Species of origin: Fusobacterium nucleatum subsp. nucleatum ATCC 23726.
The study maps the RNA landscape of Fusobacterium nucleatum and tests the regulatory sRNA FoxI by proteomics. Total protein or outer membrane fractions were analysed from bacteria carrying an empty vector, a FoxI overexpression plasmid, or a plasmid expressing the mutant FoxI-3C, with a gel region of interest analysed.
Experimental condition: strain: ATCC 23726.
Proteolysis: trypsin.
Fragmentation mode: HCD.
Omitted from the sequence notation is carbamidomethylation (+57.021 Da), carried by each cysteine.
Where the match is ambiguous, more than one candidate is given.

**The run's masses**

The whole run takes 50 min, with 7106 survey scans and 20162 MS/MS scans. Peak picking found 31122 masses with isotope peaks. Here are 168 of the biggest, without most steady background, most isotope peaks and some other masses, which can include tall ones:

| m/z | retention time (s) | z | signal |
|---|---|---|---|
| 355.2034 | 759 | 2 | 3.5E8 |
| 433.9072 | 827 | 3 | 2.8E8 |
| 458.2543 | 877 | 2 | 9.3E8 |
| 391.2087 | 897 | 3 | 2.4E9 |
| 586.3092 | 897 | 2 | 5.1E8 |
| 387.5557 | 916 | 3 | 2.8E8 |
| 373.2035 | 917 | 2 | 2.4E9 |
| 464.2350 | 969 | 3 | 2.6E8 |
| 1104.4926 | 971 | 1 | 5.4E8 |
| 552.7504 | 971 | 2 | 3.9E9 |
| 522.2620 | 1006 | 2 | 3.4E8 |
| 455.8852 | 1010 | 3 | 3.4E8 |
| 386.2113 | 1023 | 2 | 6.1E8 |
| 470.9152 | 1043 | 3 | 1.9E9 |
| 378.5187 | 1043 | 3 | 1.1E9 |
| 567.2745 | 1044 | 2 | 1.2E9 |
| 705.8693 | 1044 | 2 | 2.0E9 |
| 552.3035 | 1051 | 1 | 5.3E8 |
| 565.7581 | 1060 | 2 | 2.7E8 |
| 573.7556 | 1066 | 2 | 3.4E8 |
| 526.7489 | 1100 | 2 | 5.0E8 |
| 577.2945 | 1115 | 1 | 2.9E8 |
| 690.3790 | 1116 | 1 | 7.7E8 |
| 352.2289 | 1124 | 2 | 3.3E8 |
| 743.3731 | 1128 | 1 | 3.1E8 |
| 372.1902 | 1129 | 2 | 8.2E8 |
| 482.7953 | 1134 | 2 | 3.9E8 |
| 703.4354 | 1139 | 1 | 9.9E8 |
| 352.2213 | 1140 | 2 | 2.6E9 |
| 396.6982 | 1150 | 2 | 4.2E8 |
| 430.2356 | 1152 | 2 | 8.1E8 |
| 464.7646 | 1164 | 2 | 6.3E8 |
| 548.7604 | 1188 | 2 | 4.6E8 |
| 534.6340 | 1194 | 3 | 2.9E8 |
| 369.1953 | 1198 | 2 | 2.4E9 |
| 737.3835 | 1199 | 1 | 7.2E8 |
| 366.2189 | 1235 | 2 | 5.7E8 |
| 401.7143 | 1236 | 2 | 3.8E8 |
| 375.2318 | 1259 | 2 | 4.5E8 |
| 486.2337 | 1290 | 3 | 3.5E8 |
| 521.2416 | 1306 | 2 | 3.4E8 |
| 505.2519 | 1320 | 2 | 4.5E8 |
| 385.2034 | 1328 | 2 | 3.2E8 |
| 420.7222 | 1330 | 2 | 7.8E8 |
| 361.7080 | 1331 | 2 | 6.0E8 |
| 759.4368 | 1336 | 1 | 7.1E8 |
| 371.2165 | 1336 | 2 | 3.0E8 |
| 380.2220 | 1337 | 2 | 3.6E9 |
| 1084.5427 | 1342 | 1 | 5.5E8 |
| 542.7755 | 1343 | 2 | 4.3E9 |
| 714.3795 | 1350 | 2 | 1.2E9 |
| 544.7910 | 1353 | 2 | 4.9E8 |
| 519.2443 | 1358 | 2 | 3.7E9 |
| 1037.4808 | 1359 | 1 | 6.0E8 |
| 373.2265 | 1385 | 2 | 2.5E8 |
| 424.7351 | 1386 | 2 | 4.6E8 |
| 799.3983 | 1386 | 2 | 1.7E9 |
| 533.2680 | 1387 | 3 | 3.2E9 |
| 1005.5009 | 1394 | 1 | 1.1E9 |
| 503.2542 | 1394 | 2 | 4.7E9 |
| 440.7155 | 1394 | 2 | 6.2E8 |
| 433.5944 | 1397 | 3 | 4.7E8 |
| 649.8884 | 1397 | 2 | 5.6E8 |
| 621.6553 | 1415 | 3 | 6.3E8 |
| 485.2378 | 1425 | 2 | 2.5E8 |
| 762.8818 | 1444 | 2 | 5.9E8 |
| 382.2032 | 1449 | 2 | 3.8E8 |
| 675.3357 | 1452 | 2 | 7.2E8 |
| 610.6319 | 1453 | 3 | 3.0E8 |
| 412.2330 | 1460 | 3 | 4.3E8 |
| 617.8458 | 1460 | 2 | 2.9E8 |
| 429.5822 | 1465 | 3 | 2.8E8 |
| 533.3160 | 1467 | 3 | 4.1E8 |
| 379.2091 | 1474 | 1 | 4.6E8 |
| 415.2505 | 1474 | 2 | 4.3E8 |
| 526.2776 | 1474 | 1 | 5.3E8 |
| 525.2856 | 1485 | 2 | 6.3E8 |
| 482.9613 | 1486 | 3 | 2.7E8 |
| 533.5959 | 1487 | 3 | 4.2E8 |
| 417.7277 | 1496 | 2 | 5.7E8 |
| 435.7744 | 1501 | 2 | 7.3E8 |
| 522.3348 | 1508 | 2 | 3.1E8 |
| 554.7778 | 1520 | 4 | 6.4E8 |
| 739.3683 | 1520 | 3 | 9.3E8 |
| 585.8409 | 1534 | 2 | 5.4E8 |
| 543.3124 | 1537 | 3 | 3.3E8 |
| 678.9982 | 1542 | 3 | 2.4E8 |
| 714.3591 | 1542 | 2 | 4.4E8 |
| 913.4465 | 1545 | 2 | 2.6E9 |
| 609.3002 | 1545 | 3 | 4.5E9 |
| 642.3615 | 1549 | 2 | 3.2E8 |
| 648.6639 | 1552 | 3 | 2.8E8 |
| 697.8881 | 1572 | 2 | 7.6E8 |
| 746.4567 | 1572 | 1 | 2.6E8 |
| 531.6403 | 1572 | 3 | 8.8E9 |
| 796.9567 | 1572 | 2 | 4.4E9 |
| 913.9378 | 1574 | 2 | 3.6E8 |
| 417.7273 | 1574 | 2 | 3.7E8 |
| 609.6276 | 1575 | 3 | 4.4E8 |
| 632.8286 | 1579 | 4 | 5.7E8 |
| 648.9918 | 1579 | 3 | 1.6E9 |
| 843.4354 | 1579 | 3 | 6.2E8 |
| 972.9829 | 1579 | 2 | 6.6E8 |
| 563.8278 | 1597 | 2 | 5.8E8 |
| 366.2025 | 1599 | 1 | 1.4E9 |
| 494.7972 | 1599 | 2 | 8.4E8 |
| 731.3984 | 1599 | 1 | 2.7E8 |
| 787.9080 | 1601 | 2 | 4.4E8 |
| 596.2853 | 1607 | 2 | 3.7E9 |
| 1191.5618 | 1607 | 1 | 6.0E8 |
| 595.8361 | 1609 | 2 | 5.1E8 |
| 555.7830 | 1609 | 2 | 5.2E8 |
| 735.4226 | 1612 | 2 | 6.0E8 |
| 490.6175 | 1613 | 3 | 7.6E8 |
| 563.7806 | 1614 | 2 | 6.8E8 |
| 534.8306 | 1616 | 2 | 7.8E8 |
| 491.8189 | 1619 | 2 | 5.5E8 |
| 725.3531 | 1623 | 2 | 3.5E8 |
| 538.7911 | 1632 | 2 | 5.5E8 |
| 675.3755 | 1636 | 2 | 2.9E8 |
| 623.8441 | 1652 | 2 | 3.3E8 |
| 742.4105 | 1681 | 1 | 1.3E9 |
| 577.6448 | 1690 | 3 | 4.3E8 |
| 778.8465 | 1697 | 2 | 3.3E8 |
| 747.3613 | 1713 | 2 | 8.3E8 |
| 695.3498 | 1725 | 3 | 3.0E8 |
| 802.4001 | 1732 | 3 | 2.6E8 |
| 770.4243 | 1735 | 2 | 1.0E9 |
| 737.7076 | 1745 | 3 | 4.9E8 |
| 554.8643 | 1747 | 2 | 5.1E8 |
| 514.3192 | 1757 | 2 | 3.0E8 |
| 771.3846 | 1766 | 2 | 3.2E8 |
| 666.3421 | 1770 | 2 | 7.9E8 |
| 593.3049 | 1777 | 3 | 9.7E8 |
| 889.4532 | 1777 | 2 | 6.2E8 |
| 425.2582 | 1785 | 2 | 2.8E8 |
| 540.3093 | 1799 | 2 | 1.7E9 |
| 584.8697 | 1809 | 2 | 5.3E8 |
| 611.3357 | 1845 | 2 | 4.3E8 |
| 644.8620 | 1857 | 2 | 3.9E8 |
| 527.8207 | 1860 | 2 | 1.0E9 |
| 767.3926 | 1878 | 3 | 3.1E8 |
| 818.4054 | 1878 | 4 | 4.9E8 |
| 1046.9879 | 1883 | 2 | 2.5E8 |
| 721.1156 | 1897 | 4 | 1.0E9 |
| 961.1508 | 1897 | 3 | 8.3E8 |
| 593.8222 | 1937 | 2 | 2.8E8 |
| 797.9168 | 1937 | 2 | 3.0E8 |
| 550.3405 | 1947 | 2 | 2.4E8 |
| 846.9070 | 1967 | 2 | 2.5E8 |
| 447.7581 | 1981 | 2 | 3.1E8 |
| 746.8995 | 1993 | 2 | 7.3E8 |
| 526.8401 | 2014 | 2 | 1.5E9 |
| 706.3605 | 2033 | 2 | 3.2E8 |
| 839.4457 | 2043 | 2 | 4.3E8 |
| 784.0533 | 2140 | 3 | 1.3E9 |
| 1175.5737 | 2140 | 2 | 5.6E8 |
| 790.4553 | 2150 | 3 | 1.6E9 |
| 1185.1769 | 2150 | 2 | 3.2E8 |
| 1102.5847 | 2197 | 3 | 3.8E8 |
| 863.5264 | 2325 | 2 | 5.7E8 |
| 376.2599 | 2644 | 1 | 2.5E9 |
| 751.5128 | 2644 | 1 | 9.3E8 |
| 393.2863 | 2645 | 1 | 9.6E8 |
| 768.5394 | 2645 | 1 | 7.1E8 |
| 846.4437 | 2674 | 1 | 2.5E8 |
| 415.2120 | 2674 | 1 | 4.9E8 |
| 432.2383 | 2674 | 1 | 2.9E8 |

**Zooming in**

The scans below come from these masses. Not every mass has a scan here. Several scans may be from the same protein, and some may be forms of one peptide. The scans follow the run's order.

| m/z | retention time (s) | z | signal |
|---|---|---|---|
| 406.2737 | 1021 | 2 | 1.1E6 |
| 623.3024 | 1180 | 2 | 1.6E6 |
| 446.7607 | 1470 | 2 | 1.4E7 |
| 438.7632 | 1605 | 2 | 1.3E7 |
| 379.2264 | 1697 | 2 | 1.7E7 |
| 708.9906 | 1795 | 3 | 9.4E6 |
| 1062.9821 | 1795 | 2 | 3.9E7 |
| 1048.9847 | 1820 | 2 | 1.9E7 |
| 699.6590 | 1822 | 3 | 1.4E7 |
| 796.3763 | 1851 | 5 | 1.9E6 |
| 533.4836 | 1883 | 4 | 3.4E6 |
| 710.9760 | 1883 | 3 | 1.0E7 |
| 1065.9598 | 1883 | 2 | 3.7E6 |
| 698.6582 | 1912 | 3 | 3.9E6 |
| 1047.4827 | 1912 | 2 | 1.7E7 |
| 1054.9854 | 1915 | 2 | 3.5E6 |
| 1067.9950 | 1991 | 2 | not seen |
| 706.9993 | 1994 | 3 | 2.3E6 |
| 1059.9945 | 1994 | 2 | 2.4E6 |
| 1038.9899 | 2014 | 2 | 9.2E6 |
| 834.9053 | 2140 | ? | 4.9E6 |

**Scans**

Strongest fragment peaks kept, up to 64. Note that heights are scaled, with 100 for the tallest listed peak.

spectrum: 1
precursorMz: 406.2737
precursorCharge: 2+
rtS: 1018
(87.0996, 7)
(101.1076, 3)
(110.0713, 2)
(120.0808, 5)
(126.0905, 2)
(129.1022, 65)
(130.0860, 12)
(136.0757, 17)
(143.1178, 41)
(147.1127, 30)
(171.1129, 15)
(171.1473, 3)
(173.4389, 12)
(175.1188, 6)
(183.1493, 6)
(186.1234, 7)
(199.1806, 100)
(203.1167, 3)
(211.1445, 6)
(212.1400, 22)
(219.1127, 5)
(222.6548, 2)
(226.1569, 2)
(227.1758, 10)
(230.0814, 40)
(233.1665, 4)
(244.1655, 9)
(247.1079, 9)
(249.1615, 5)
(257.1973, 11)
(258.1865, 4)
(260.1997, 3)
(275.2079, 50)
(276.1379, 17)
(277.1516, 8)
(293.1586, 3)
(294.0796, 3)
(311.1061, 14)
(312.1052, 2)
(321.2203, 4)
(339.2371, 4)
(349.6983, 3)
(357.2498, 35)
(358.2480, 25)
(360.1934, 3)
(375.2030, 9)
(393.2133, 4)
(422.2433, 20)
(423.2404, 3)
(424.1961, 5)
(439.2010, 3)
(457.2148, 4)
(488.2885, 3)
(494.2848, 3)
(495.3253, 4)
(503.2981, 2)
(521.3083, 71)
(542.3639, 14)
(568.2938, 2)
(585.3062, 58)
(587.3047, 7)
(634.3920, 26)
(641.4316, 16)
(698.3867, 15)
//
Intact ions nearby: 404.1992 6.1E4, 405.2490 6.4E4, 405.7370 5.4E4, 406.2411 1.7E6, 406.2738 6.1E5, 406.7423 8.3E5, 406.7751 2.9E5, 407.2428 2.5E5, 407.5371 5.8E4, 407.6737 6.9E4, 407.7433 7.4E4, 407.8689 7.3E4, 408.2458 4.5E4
Peptide: AVVGKPIK
Confidence: 75%
Protein: Signal recognition particle protein (ffh, D5RDD1), if the peptide is right
Peak assignments: imm K = 101.1076, y1-H2O = 129.1022, y1-NH3 = 130.0860, a2 = 143.1178, y1 = 147.1127, b2 = 171.1129, y2 = 260.1997, y6++ = 321.2203, y3-H2O = 339.2371, y3 = 357.2498, y5 = 542.3639, y6 = 641.4316

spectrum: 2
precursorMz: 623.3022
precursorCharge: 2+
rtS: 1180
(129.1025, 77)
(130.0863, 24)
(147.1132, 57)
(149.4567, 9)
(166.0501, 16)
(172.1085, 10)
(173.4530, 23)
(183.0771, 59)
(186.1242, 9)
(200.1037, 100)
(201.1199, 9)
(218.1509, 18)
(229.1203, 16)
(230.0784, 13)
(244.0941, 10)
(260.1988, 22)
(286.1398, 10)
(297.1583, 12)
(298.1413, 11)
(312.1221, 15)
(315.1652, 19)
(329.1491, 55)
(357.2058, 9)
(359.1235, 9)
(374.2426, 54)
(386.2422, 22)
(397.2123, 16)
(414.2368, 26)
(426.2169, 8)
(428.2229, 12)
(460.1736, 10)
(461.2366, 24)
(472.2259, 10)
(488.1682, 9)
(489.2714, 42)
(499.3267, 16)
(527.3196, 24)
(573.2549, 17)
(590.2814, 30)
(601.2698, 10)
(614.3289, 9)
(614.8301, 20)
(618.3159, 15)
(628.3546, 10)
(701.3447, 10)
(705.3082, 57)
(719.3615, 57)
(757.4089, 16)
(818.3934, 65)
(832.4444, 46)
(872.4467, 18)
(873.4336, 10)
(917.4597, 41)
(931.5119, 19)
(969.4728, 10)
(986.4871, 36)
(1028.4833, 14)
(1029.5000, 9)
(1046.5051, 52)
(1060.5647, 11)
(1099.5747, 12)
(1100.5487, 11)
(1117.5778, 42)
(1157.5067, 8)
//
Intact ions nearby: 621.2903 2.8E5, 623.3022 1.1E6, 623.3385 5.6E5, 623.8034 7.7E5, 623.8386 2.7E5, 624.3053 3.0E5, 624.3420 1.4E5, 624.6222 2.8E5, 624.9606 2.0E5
Peptide: AQEVIDENEAK
Confidence: 99%
Protein: Signal recognition particle protein (ffh, D5RDD1)
Peak assignments: y1-H2O = 129.1025, y1-NH3 = 130.0863, y1 = 147.1132, a2 = 172.1085, b2-NH3 = 183.0771, b2 = 200.1037, y2 = 218.1509, int. EV = 229.1203, int. EN = 244.0941, b3-NH3 = 312.1221, b3 = 329.1491, int. DEN = 359.1235, y4 = 461.2366, int. DENE = 488.1682, y5-NH3 = 573.2549, y5 = 590.2814, y6 = 705.3082, y7 = 818.3934, y8 = 917.4597, y9 = 1046.5051
Likely interfering peptide: KGEVITENNIK (2+, m/z 622.85): b2 = 186.1242, y2 = 260.1988, b3 = 315.1652, y3 = 374.2426, b4 = 414.2368, b5 = 527.3196, b7 = 757.4089

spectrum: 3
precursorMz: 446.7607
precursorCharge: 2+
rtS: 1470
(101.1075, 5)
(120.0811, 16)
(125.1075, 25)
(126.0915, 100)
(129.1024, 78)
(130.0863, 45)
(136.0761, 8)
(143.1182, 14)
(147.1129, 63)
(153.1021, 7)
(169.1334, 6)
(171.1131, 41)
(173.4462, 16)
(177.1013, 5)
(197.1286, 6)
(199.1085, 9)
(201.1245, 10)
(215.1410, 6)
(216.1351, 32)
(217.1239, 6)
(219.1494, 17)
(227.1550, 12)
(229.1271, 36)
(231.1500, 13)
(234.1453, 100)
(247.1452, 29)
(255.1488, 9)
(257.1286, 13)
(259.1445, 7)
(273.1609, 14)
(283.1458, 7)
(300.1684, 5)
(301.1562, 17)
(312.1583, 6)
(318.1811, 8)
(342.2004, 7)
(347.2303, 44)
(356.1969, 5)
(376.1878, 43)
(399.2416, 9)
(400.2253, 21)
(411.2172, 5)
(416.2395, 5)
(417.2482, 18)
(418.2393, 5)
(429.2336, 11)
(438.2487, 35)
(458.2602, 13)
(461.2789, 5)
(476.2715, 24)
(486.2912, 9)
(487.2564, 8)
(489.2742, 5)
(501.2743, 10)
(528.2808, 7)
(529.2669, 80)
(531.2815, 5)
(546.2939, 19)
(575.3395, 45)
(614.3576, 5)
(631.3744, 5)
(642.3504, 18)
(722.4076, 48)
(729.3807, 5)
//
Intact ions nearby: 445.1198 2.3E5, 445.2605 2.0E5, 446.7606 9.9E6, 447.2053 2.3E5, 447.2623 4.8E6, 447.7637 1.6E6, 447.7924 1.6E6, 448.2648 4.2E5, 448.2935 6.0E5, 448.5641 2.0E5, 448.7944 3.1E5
Peptide: [Acetyl]-KFVEISK
Confidence: 90%
Protein: Glyceraldehyde-3-phosphate dehydrogenase (gap, D5RAR0)
Peak assignments: imm K = 101.1075, imm F = 120.0811, y1-H2O = 129.1024, y1-NH3 = 130.0863, a1 = 143.1182, y1 = 147.1129, b1 = 171.1131, int. IS = 201.1245, y2-H2O = 216.1351, int. FV-CO = 219.1494, y2 = 234.1453, int. FV = 247.1452, b2-H2O = 300.1684, b2-NH3 = 301.1562, b2 = 318.1811, int. VEI = 342.2004, y3 = 347.2303, int. FVE = 376.1878, b3-H2O = 399.2416, b3-NH3 = 400.2253, b3 = 417.2482, int. VEIS = 429.2336, prec-NH3++ = 438.2487, y4-H2O = 458.2602, y4 = 476.2715, int. FVEI = 489.2742, b4-H2O = 528.2808, b4-NH3 = 529.2669, b4 = 546.2939, y5 = 575.3395, b5-NH3 = 642.3504, y6 = 722.4076, b6-NH3 = 729.3807

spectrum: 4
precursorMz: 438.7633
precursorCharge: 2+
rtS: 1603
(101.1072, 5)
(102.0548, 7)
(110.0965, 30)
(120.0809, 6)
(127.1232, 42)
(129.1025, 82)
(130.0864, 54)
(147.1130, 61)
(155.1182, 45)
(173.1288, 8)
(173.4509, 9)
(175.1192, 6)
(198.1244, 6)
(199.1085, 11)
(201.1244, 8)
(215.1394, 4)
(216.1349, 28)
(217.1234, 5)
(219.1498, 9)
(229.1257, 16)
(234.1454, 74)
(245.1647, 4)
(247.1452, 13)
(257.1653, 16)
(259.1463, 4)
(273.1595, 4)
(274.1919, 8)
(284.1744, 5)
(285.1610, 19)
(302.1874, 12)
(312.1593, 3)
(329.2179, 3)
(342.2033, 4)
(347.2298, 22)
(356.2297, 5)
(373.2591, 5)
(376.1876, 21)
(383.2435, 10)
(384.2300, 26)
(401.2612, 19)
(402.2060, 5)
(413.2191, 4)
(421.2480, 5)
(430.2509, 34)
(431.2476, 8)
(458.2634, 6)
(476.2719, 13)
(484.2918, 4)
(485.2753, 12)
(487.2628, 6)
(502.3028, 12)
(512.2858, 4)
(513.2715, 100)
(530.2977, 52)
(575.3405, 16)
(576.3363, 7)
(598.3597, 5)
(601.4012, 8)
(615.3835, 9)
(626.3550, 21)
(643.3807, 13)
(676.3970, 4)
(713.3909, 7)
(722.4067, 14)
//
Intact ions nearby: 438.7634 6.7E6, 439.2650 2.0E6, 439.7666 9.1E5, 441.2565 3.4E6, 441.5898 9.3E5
Relative to scan 3, this peptide measures about 15.99 Da lighter. Recurring here: that scan's y1, y2, y3, y4, y5 and y6. Shifted by that mass: scan 3's b1 to 155.1182, b2 to 302.1874, b4 to 530.2977.
Peptide: [Delta:H(2)C(2)]-KFVEISK
Confidence: 90%
Protein: Glyceraldehyde-3-phosphate dehydrogenase (gap, D5RAR0)
Peak assignments: imm K = 101.1072, imm E = 102.0548, imm F = 120.0809, a1 = 127.1232, y1-H2O = 129.1025, y1-NH3 = 130.0864, y1 = 147.1130, b1 = 155.1182, int. IS-CO = 173.1288, int. IS = 201.1244, y2-H2O = 216.1349, int. FV-CO = 219.1498, y2 = 234.1454, int. FV = 247.1452, a2 = 274.1919, b2-H2O = 284.1744, b2-NH3 = 285.1610, b2 = 302.1874, y3-H2O = 329.2179, int. VEI = 342.2033, y3 = 347.2298, a3 = 373.2591, int. FVE = 376.1876, b3-H2O = 383.2435, b3-NH3 = 384.2300, prec-NH3++ = 430.2509, y4-H2O = 458.2634, y4 = 476.2719, a4 = 502.3028, b4-H2O = 512.2858, b4-NH3 = 513.2715, b4 = 530.2977, y5 = 575.3405, a5 = 615.3835, b5-NH3 = 626.3550, b5 = 643.3807, b6-NH3 = 713.3909, y6 = 722.4067

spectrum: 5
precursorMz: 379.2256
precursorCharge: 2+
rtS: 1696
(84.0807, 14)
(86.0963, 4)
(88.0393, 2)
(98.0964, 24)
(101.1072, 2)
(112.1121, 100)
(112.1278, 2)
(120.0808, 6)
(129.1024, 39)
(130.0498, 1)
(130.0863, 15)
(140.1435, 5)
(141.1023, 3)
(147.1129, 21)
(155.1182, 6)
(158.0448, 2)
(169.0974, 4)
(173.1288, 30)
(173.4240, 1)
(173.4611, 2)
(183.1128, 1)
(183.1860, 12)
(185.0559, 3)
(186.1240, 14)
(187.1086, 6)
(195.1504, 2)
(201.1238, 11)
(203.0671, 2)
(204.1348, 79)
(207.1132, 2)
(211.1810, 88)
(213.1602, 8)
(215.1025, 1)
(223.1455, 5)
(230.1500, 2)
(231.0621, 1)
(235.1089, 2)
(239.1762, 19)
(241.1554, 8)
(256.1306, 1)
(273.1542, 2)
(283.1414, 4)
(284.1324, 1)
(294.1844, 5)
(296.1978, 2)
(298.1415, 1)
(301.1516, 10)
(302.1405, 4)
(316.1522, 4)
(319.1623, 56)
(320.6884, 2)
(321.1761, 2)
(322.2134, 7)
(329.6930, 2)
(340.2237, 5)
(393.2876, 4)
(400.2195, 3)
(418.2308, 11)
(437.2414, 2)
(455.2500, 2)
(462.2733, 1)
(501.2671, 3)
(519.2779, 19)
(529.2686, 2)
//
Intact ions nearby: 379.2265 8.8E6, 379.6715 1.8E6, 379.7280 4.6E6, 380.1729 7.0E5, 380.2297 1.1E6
Peptide: [Delta:H(2)C(2)]-VLTVDGK
Confidence: 90%
Protein: Glyceraldehyde-3-phosphate dehydrogenase (gap, D5RAR0)
Peak assignments: imm K-NH3 = 84.0807, imm L/I = 86.0963, imm D = 88.0393, a1 = 98.0964, imm K = 101.1072, y1-H2O = 129.1024, y1-NH3 = 130.0863, y1 = 147.1129, int. TV-CO = 173.1288, int. TV-H2O = 183.1128, y2-H2O = 186.1240, y2-NH3 = 187.1086, int. TV = 201.1238, y2 = 204.1348, a2 = 211.1810, int. VD = 215.1025, b2 = 239.1762, int. TVD-H2O = 298.1415, y3-H2O = 301.1516, int. TVD = 316.1522, y3 = 319.1623, b3-H2O = 322.2134, b3 = 340.2237, y4-H2O = 400.2195, y4 = 418.2308, y5-H2O = 501.2671, y5 = 519.2779

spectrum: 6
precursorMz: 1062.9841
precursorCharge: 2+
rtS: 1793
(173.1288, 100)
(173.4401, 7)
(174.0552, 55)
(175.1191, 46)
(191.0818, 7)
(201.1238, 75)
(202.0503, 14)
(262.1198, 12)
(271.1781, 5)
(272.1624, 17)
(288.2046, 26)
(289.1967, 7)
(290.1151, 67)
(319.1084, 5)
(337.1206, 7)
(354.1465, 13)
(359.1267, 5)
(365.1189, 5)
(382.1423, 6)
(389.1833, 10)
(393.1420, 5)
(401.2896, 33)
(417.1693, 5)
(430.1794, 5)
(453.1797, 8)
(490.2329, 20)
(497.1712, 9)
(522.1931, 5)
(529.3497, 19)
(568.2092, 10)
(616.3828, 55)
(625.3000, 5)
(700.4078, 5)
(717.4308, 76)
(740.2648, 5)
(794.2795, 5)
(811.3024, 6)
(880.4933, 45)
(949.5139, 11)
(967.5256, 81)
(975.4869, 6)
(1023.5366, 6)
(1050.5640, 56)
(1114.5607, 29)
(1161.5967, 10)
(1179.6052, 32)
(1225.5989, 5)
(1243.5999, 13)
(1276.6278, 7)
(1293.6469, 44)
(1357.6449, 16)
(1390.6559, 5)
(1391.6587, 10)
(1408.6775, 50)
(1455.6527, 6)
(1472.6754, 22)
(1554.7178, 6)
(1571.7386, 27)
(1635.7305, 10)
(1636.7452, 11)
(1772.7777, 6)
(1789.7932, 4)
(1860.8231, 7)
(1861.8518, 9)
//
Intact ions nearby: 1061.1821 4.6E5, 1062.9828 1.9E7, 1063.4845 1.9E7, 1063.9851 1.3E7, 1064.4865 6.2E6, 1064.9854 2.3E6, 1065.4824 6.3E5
Peptide: TVAW[Dioxidation]YDNEM[Oxidation]SYTSQLIR
Confidence: 90%
Protein: Glyceraldehyde-3-phosphate dehydrogenase (gap, D5RAR0)
Peak assignments: a2 = 173.1288, y1 = 175.1191, b2 = 201.1238, int. AW[Dioxidation]-CO = 262.1198, y2-NH3 = 271.1781, b3 = 272.1624, y2 = 288.2046, int. AW[Dioxidation] = 290.1151, int. W[Dioxidation]Y-CO = 354.1465, int. W[Dioxidation]Y = 382.1423, int. VAW[Dioxidation] = 389.1833, int. YDN = 393.1420, y3 = 401.2896, int. AW[Dioxidation]Y = 453.1797, b4 = 490.2329, int. W[Dioxidation]YD = 497.1712, y4 = 529.3497, int. AW[Dioxidation]YD = 568.2092, y5 = 616.3828, y6-NH3 = 700.4078, y6 = 717.4308, y7 = 880.4933, y8-H2O = 949.5139, y8 = 967.5256, y9-CH4SO = 1050.5640, y9 = 1114.5607, y10-CH4SO = 1179.6052, y10-H2O = 1225.5989, y10 = 1243.5999, y11-CH4SO = 1293.6469, y11 = 1357.6449, y12-CH4SO = 1408.6775, y12-NH3 = 1455.6527, y12 = 1472.6754, y13-CH4SO = 1571.7386, y13 = 1635.7305, y13 isotope = 1636.7452

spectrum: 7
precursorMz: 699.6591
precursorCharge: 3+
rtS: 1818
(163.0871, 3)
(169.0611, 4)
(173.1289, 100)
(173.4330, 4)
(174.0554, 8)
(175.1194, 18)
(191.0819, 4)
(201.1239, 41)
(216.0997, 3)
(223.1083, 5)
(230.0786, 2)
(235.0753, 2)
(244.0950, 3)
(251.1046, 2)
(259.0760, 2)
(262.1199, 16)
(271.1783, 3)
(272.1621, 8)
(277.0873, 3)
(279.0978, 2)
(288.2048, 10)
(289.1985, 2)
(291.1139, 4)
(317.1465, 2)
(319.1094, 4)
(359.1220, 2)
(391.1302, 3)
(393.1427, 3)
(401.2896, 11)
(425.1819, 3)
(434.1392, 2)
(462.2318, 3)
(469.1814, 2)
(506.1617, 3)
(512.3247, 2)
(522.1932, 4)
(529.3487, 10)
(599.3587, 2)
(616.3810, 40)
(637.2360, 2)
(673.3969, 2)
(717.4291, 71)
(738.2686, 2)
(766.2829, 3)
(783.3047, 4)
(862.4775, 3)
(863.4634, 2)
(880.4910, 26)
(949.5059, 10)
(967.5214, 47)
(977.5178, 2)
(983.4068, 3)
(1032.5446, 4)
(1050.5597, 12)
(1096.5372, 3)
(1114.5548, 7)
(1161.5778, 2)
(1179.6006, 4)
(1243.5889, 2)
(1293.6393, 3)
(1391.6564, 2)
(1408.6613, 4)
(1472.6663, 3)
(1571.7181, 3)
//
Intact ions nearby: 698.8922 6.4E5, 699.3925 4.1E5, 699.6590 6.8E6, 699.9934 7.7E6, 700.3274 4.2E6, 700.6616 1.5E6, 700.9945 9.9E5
Relative to scan 6, the neutral mass is about 28.00 Da lighter. Shared peaks include scan 6's y4, y5, y6, y7, y8, y9, y10 and y12. Moved by the same mass: that scan's b4 to 462.2318.
Peptide: TVAW[Trp->Kynurenin]YDNEM[Oxidation]SYTSQLIR
Confidence: 90%
Protein: Glyceraldehyde-3-phosphate dehydrogenase (gap, D5RAR0)
Peak assignments: a2 = 173.1289, y1 = 175.1194, b2 = 201.1239, int. SQ = 216.0997, int. SY-CO = 223.1083, int. DN = 230.0786, int. M[Oxidation]S = 235.0753, int. NE = 244.0950, int. SY = 251.1046, int. EM[Oxidation]-H2O = 259.0760, int. AW[Trp->Kynurenin] = 262.1199, y2-NH3 = 271.1783, b3 = 272.1621, int. EM[Oxidation] = 277.0873, int. YD = 279.0978, y2 = 288.2048, int. TSQ = 317.1465, int. DNE = 359.1220, int. NEM[Oxidation] = 391.1302, int. YDN = 393.1427, y3 = 401.2896, int. AW[Trp->Kynurenin]Y = 425.1819, b4 = 462.2318, y4-NH3 = 512.3247, y4 = 529.3487, y5-NH3 = 599.3587, y5 = 616.3810, y6 = 717.4291, y7-H2O = 862.4775, y7-NH3 = 863.4634, y7 = 880.4910, y8-H2O = 949.5059, y8 = 967.5214, b8 = 983.4068, y9-CH4SO = 1050.5597, y9-H2O = 1096.5372, y9 = 1114.5548, y10-CH4SO = 1179.6006, y10 = 1243.5889, y11-CH4SO = 1293.6393, y12 = 1472.6663

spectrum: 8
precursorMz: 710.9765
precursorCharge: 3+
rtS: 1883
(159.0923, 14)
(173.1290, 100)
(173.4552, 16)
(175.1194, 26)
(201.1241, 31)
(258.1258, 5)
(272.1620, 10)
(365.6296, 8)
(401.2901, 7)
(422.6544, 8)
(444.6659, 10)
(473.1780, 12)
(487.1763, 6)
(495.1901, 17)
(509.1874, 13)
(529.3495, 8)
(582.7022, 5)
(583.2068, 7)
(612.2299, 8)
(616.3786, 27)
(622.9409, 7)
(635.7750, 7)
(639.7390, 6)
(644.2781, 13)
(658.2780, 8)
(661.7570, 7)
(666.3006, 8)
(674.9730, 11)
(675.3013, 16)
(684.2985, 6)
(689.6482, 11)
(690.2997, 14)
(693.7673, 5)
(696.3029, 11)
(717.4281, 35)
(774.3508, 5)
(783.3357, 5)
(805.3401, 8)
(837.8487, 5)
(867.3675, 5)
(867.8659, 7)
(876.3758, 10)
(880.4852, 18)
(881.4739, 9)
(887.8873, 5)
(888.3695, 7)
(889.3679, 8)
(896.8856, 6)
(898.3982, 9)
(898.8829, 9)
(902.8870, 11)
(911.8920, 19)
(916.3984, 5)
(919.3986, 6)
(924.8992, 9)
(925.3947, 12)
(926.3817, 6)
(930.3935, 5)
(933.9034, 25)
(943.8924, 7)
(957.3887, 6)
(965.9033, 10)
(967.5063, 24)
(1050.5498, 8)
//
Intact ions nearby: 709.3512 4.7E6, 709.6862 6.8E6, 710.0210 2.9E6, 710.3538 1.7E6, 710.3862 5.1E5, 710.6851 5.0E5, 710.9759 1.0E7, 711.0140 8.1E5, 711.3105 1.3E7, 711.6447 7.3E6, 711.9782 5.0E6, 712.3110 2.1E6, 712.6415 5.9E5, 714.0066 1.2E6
Compared with scan 6, the neutral mass is about 5.95 Da heavier. Recurring here: scan 6's b2, b3, y1, y3, y4, y5, y6 and y7.
Peptide: TVAWYDNEM[Oxidation]SYTSQLIR, carrying a calcium ion in place of two protons (+37.947 Da) at an undetermined site
Confidence: 85%
Protein: Glyceraldehyde-3-phosphate dehydrogenase (gap, D5RAR0)
Peak assignments: imm W = 159.0923, a2 = 173.1290, y1 = 175.1194, b2 = 201.1241, int. AW = 258.1258, b3 = 272.1620, y3 = 401.2901, y4 = 529.3495, y5 = 616.3786, prec-CH4SO+++ = 689.6482, y6 = 717.4281, y7 = 880.4852, y14++ = 930.3935, y15-CH4SO++ = 933.9034, y15-NH3++ = 957.3887, y15++ = 965.9033

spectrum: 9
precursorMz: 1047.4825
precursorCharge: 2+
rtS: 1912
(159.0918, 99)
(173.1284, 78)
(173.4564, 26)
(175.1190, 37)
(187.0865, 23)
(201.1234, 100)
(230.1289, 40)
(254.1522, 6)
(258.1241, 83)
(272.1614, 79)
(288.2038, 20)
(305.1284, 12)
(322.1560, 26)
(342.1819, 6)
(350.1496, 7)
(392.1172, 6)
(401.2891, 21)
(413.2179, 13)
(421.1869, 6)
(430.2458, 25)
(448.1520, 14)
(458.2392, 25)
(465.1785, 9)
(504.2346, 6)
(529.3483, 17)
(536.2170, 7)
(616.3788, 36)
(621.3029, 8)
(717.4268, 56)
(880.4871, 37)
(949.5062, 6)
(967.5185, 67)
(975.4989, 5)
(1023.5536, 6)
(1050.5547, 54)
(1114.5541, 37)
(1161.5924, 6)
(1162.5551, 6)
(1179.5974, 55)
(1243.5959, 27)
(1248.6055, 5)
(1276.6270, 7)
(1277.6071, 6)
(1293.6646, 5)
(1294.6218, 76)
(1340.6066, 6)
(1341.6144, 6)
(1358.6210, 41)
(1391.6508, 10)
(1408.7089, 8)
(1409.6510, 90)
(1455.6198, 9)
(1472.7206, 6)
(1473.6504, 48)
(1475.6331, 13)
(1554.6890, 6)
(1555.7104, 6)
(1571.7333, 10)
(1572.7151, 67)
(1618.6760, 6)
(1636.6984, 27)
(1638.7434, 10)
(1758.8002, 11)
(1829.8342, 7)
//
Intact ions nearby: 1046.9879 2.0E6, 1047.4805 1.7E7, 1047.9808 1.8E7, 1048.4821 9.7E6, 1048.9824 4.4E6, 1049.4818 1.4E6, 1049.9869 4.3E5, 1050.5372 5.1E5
Relative to scan 7, the neutral mass is about 3.01 Da lighter. Shared peaks include that scan's y3, y4, y5, y6, y7, y8, y9 and y10.
Peptide: TVAWYDN[Deamidated]EM[Oxidation]SYTSQLIR
Confidence: 99%
Protein: Glyceraldehyde-3-phosphate dehydrogenase (gap, D5RAR0)
Peak assignments: imm W = 159.0918, a2 = 173.1284, y1 = 175.1190, b2 = 201.1234, int. AW-CO = 230.1289, b3-H2O = 254.1522, int. AW = 258.1241, b3 = 272.1614, y2 = 288.2038, int. WY-CO = 322.1560, int. WY = 350.1496, y3 = 401.2891, int. AWY = 421.1869, a4 = 430.2458, b4 = 458.2392, int. WYD = 465.1785, y4 = 529.3483, int. AWYD = 536.2170, y5 = 616.3788, b5 = 621.3029, y6 = 717.4268, y7 = 880.4871, y8-H2O = 949.5062, y8 = 967.5185, y9-CH4SO = 1050.5547, y9 = 1114.5541, y10-CH4SO = 1179.5974, y10 = 1243.5959, y11-CH4SO = 1294.6218, y11-H2O = 1340.6066, y11-NH3 = 1341.6144, y11 = 1358.6210, y12-CH4SO = 1409.6510, y12 = 1473.6504, y13-CH4SO = 1572.7151, y13 = 1636.6984, y14-CH4SO = 1758.8002, y15-CH4SO = 1829.8342

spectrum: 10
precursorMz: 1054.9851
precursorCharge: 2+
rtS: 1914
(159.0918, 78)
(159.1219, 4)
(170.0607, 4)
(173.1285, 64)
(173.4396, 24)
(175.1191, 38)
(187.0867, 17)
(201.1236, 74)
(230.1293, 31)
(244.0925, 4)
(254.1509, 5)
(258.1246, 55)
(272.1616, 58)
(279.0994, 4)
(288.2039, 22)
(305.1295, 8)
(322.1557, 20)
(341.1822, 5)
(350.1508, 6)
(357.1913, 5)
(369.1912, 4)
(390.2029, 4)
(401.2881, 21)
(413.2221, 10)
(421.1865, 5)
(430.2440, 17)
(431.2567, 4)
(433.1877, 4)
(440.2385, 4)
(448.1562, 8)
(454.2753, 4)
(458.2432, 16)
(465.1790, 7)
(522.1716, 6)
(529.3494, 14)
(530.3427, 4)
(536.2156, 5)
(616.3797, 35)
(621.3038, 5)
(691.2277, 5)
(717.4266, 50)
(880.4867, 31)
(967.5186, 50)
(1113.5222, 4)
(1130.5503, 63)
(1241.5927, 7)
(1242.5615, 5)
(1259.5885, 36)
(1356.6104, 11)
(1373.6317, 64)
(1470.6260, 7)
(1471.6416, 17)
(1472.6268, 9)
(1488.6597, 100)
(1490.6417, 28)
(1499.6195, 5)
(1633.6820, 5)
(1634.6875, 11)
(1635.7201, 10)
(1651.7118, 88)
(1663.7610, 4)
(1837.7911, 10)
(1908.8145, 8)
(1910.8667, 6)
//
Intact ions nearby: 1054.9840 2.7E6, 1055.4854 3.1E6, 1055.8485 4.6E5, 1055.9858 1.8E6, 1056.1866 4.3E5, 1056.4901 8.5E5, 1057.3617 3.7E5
Relative to scan 6, the neutral mass is about 16.00 Da lighter. Recurring here: scan 6's y1, y2, y3, y4, y5, y6, y7 and y8.
Peptide: TVAWYDNEM[Dioxidation]SYTSQLIR
Confidence: 90%
Protein: Glyceraldehyde-3-phosphate dehydrogenase (gap, D5RAR0)
Peak assignments: imm W = 159.0918, a2 = 173.1285, y1 = 175.1191, b2 = 201.1236, int. AW-CO = 230.1293, int. NE = 244.0925, b3-H2O = 254.1509, int. AW = 258.1246, b3 = 272.1616, int. YD = 279.0994, y2 = 288.2039, int. WY-CO = 322.1557, int. WY = 350.1508, int. VAW = 357.1913, y3 = 401.2881, int. AWY = 421.1865, a4 = 430.2440, b4 = 458.2432, int. WYD = 465.1790, y4 = 529.3494, int. AWYD = 536.2156, y5 = 616.3797, b5 = 621.3038, y6 = 717.4266, y7 = 880.4867, y8 = 967.5186, y9-NH3 = 1113.5222, y9 = 1130.5503, y10-H2O = 1241.5927, y10-NH3 = 1242.5615, y10 = 1259.5885, y11-NH3 = 1356.6104, y11 = 1373.6317, y12-H2O = 1470.6260, y12-NH3 = 1471.6416, y12 = 1488.6597, y13-NH3 = 1634.6875, y13 = 1651.7118, y14 = 1837.7911, y15 = 1908.8145

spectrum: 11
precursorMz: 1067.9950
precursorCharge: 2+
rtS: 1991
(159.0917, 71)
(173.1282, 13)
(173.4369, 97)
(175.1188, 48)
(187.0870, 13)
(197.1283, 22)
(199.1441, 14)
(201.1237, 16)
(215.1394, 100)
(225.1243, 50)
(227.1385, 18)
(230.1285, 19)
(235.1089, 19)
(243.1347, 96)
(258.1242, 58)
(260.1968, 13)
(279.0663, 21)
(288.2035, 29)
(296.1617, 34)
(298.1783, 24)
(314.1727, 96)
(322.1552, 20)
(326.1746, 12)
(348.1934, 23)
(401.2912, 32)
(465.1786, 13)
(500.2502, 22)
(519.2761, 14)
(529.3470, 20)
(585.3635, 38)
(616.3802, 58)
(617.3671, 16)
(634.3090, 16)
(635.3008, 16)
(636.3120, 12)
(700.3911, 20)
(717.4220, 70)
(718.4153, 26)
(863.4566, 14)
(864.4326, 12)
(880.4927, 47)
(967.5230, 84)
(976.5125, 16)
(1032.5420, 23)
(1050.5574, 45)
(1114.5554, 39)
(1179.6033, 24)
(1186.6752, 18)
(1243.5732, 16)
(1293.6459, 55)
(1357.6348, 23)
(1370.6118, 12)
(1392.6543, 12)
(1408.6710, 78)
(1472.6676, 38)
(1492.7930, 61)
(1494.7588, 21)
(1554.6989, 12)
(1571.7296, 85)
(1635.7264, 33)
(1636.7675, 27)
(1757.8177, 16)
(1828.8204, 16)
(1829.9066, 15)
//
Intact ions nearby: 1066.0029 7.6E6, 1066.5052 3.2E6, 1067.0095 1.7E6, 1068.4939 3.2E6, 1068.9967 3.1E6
Against scan 8, this peptide measures about 4.07 Da heavier. Shared peaks include that scan's y1, y3, y4, y5, y6 and y7.
Peptide: [Acetyl]-TVAWYDNEM[Oxidation]SYTSQLIR
Confidence: 85%
Protein: Glyceraldehyde-3-phosphate dehydrogenase (gap, D5RAR0)
Peak assignments: imm W = 159.0917, y1 = 175.1188, a2 = 215.1394, b2-H2O = 225.1243, int. AW-CO = 230.1285, b2 = 243.1347, int. AW = 258.1242, y2 = 288.2035, b3-H2O = 296.1617, b3 = 314.1727, y3 = 401.2912, int. WYD = 465.1786, b4 = 500.2502, y4 = 529.3470, y5 = 616.3802, y6-NH3 = 700.3911, y6 = 717.4220, y7-NH3 = 863.4566, y7 = 880.4927, y8 = 967.5230, y9-CH4SO = 1050.5574, y9 = 1114.5554, y10-CH4SO = 1179.6033, y11-CH4SO = 1293.6459, y11 = 1357.6348, y12-CH4SO = 1408.6710, y12 = 1472.6676, y13-CH4SO = 1571.7296, y13 = 1635.7264, y14-CH4SO = 1757.8177

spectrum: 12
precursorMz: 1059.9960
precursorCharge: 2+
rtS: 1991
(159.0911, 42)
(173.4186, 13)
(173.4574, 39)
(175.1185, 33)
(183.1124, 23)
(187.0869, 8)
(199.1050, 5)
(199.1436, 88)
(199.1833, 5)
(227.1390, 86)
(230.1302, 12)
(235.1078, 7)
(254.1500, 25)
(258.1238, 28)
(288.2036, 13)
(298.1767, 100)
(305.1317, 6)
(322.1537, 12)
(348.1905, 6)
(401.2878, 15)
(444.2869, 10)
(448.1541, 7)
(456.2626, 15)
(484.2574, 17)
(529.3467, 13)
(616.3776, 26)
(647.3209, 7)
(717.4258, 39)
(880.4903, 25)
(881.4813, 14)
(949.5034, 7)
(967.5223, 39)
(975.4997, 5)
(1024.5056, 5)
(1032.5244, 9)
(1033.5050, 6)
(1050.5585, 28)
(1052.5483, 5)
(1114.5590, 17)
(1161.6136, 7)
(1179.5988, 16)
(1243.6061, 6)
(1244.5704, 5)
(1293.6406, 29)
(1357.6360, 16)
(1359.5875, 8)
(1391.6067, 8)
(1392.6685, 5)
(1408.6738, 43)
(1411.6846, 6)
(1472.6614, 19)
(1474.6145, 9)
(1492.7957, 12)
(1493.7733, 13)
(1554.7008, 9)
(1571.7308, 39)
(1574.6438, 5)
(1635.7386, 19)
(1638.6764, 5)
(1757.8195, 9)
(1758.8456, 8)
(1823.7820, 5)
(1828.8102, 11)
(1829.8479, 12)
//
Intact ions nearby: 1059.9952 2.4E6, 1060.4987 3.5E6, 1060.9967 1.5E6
Against scan 6, this peptide measures about 5.98 Da lighter. Recurring here: scan 6's y6, y7, y8, y9, y10, y11, y12 and y13. Shifted by that mass: scan 6's b4 to 484.2574.
Peptide: [Delta:H(2)C(2)]-TVAWYDNEM[Oxidation]SYTSQLIR
Confidence: 85%
Protein: Glyceraldehyde-3-phosphate dehydrogenase (gap, D5RAR0)
Peak assignments: imm W = 159.0911, y1 = 175.1185, a2 = 199.1436, b2 = 227.1390, int. AW-CO = 230.1302, int. AW = 258.1238, y2 = 288.2036, b3 = 298.1767, y3 = 401.2878, a4 = 456.2626, b4 = 484.2574, y4 = 529.3467, y5 = 616.3776, b5 = 647.3209, y6 = 717.4258, y7 = 880.4903, y8-H2O = 949.5034, y8 = 967.5223, y9-CH4SO = 1050.5585, y9 = 1114.5590, y10-CH4SO = 1179.5988, y10 = 1243.6061, y11-CH4SO = 1293.6406, y11 = 1357.6360, y12-CH4SO = 1408.6738, y12 = 1472.6614, y13-CH4SO = 1571.7308, y13 = 1635.7386, y14-CH4SO = 1757.8195

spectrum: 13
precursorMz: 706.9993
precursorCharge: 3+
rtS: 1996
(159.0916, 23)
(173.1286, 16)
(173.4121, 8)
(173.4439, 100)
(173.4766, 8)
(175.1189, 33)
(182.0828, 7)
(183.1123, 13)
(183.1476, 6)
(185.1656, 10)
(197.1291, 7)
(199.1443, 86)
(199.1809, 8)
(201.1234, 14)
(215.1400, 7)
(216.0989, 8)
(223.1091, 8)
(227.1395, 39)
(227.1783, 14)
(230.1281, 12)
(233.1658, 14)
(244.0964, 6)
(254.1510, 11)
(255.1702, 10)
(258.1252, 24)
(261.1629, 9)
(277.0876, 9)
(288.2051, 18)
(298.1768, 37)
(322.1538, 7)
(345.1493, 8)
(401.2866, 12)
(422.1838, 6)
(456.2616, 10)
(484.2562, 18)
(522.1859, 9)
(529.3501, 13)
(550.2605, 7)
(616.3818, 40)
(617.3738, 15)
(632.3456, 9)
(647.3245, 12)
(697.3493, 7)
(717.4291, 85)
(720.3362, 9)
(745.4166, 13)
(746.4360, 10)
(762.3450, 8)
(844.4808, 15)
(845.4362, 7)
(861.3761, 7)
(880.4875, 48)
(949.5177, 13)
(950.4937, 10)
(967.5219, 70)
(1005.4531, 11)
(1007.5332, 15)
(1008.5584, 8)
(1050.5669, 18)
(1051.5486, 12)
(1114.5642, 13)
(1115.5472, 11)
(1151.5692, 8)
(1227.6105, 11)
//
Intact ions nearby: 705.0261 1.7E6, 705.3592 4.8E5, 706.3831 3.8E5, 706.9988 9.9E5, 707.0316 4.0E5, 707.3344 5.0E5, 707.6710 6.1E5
Same neutral mass as scan 12, in a different charge state and at about the same time. Recurring here: that scan's y2, y3, y4, y5, y6, y7, y8 and y9.
Peptide: [Delta:H(2)C(2)]-TVAWYDNEM[Oxidation]SYTSQLIR
Confidence: 80%
Protein: Glyceraldehyde-3-phosphate dehydrogenase (gap, D5RAR0), if the peptide is right
Peak assignments: imm W = 159.0916, y1 = 175.1189, a2 = 199.1443, int. SQ = 216.0989, b2 = 227.1395, int. AW-CO = 230.1281, int. AW = 258.1252, int. EM[Oxidation] = 277.0876, y2 = 288.2051, b3 = 298.1768, y3 = 401.2866, a4 = 456.2616, b4 = 484.2562, int. YDNE = 522.1859, y4 = 529.3501, y5 = 616.3818, b5 = 647.3245, y6 = 717.4291, b6 = 762.3450, y7 = 880.4875, y8-H2O = 949.5177, y8-NH3 = 950.4937, y8 = 967.5219, y9-CH4SO = 1050.5669, y9 = 1114.5642

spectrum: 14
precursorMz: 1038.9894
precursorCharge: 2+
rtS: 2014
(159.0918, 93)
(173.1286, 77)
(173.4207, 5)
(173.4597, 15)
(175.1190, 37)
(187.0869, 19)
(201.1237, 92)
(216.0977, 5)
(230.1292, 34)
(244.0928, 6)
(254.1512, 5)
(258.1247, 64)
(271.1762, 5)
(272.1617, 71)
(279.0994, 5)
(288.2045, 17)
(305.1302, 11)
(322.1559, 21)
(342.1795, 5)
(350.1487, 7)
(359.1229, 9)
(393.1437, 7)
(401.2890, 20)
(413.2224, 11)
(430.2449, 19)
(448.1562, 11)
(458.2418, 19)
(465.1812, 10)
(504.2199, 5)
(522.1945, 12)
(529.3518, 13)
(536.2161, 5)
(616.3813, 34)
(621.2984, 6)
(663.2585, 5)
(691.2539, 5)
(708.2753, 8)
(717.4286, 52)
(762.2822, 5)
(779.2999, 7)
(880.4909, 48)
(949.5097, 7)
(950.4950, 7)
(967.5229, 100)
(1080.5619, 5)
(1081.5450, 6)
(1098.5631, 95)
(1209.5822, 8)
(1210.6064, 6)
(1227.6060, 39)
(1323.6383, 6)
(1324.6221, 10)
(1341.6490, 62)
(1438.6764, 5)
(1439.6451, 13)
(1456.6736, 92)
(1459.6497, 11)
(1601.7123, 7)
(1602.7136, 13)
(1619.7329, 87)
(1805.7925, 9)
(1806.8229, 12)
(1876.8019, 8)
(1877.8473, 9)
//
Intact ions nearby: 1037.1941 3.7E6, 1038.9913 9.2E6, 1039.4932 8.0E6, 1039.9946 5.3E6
Relative to scan 10, this peptide measures about 31.99 Da lighter. The peaks in common include that scan's y1, y2, y3, y4, y5, y6, y7 and y8. Moved by the same mass: that scan's y9 to 1098.5631, y10 to 1227.6060, y11 to 1341.6490, y12 to 1456.6736, y13 to 1619.7329.
Peptide: TVAWYDNEMSYTSQLIR
Confidence: 99%
Protein: Glyceraldehyde-3-phosphate dehydrogenase (gap, D5RAR0)
Peak assignments: imm W = 159.0918, a2 = 173.1286, y1 = 175.1190, b2 = 201.1237, int. SQ = 216.0977, int. AW-CO = 230.1292, int. NE = 244.0928, b3-H2O = 254.1512, int. AW = 258.1247, y2-NH3 = 271.1762, b3 = 272.1617, int. YD = 279.0994, y2 = 288.2045, int. WY-CO = 322.1559, int. WY = 350.1487, int. DNE = 359.1229, int. YDN = 393.1437, y3 = 401.2890, a4 = 430.2449, b4 = 458.2418, int. WYD = 465.1812, y4 = 529.3518, int. AWYD = 536.2161, y5 = 616.3813, b5 = 621.2984, y6 = 717.4286, y7 = 880.4909, y8-H2O = 949.5097, y8-NH3 = 950.4950, y8 = 967.5229, y9-H2O = 1080.5619, y9-NH3 = 1081.5450, y9 = 1098.5631, y10-H2O = 1209.5822, y10 = 1227.6060, y11-H2O = 1323.6383, y11-NH3 = 1324.6221, y11 = 1341.6490, y12-H2O = 1438.6764, y12-NH3 = 1439.6451, y12 = 1456.6736, y13-H2O = 1601.7123, y13-NH3 = 1602.7136, y13 = 1619.7329, y14 = 1805.7925

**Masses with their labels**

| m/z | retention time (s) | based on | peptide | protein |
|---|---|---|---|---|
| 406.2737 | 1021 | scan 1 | AVVGKPIK (uncertain) | ffh, if the peptide is right |
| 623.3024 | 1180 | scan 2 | AQEVIDENEAK | ffh |
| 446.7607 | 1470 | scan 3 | [Acetyl]-KFVEISK | gap |
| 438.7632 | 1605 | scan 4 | [Delta:H(2)C(2)]-KFVEISK | gap |
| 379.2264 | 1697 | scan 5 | [Delta:H(2)C(2)]-VLTVDGK | gap |
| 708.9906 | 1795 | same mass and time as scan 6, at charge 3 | TVAW[Dioxidation]YDNEM[Oxidation]SYTSQLIR | gap |
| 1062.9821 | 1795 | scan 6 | TVAW[Dioxidation]YDNEM[Oxidation]SYTSQLIR | gap |
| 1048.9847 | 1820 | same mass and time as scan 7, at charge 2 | TVAW[Trp->Kynurenin]YDNEM[Oxidation]SYTSQLIR | gap |
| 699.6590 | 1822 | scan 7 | TVAW[Trp->Kynurenin]YDNEM[Oxidation]SYTSQLIR | gap |
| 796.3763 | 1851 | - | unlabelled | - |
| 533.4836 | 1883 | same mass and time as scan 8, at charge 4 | TVAWYDNEM[Oxidation]SYTSQLIR, carrying a calcium ion in place of two protons (+37.947 Da) at an undetermined site | gap |
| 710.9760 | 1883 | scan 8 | TVAWYDNEM[Oxidation]SYTSQLIR with a calcium ion in place of two protons (+37.947 Da); the site is not settled | gap |
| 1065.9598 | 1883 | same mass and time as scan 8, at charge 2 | TVAWYDNEM[Oxidation]SYTSQLIR with a calcium ion in place of two protons (+37.947 Da) (unlocalised) | gap |
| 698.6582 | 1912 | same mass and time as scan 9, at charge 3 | TVAWYDN[Deamidated]EM[Oxidation]SYTSQLIR | gap |
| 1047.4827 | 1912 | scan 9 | TVAWYDN[Deamidated]EM[Oxidation]SYTSQLIR | gap |
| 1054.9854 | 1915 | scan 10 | TVAWYDNEM[Dioxidation]SYTSQLIR | gap |
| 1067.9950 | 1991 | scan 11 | [Acetyl]-TVAWYDNEM[Oxidation]SYTSQLIR | gap |
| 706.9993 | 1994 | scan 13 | [Delta:H(2)C(2)]-TVAWYDNEM[Oxidation]SYTSQLIR (uncertain) | gap, if the peptide is right |
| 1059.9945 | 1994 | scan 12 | [Delta:H(2)C(2)]-TVAWYDNEM[Oxidation]SYTSQLIR | gap |
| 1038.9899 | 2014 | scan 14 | TVAWYDNEMSYTSQLIR | gap |
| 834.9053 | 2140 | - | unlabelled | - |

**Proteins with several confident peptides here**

- Scans 3, 4, 5, 6, 7, 8, 9, 10, 11, 12 and 14: 3 peptides of Glyceraldehyde-3-phosphate dehydrogenase (gap, D5RAR0). These scans cover residues 298-304, 309-325 and 329-335 of its 335 residues. Scan 13 may belong here too.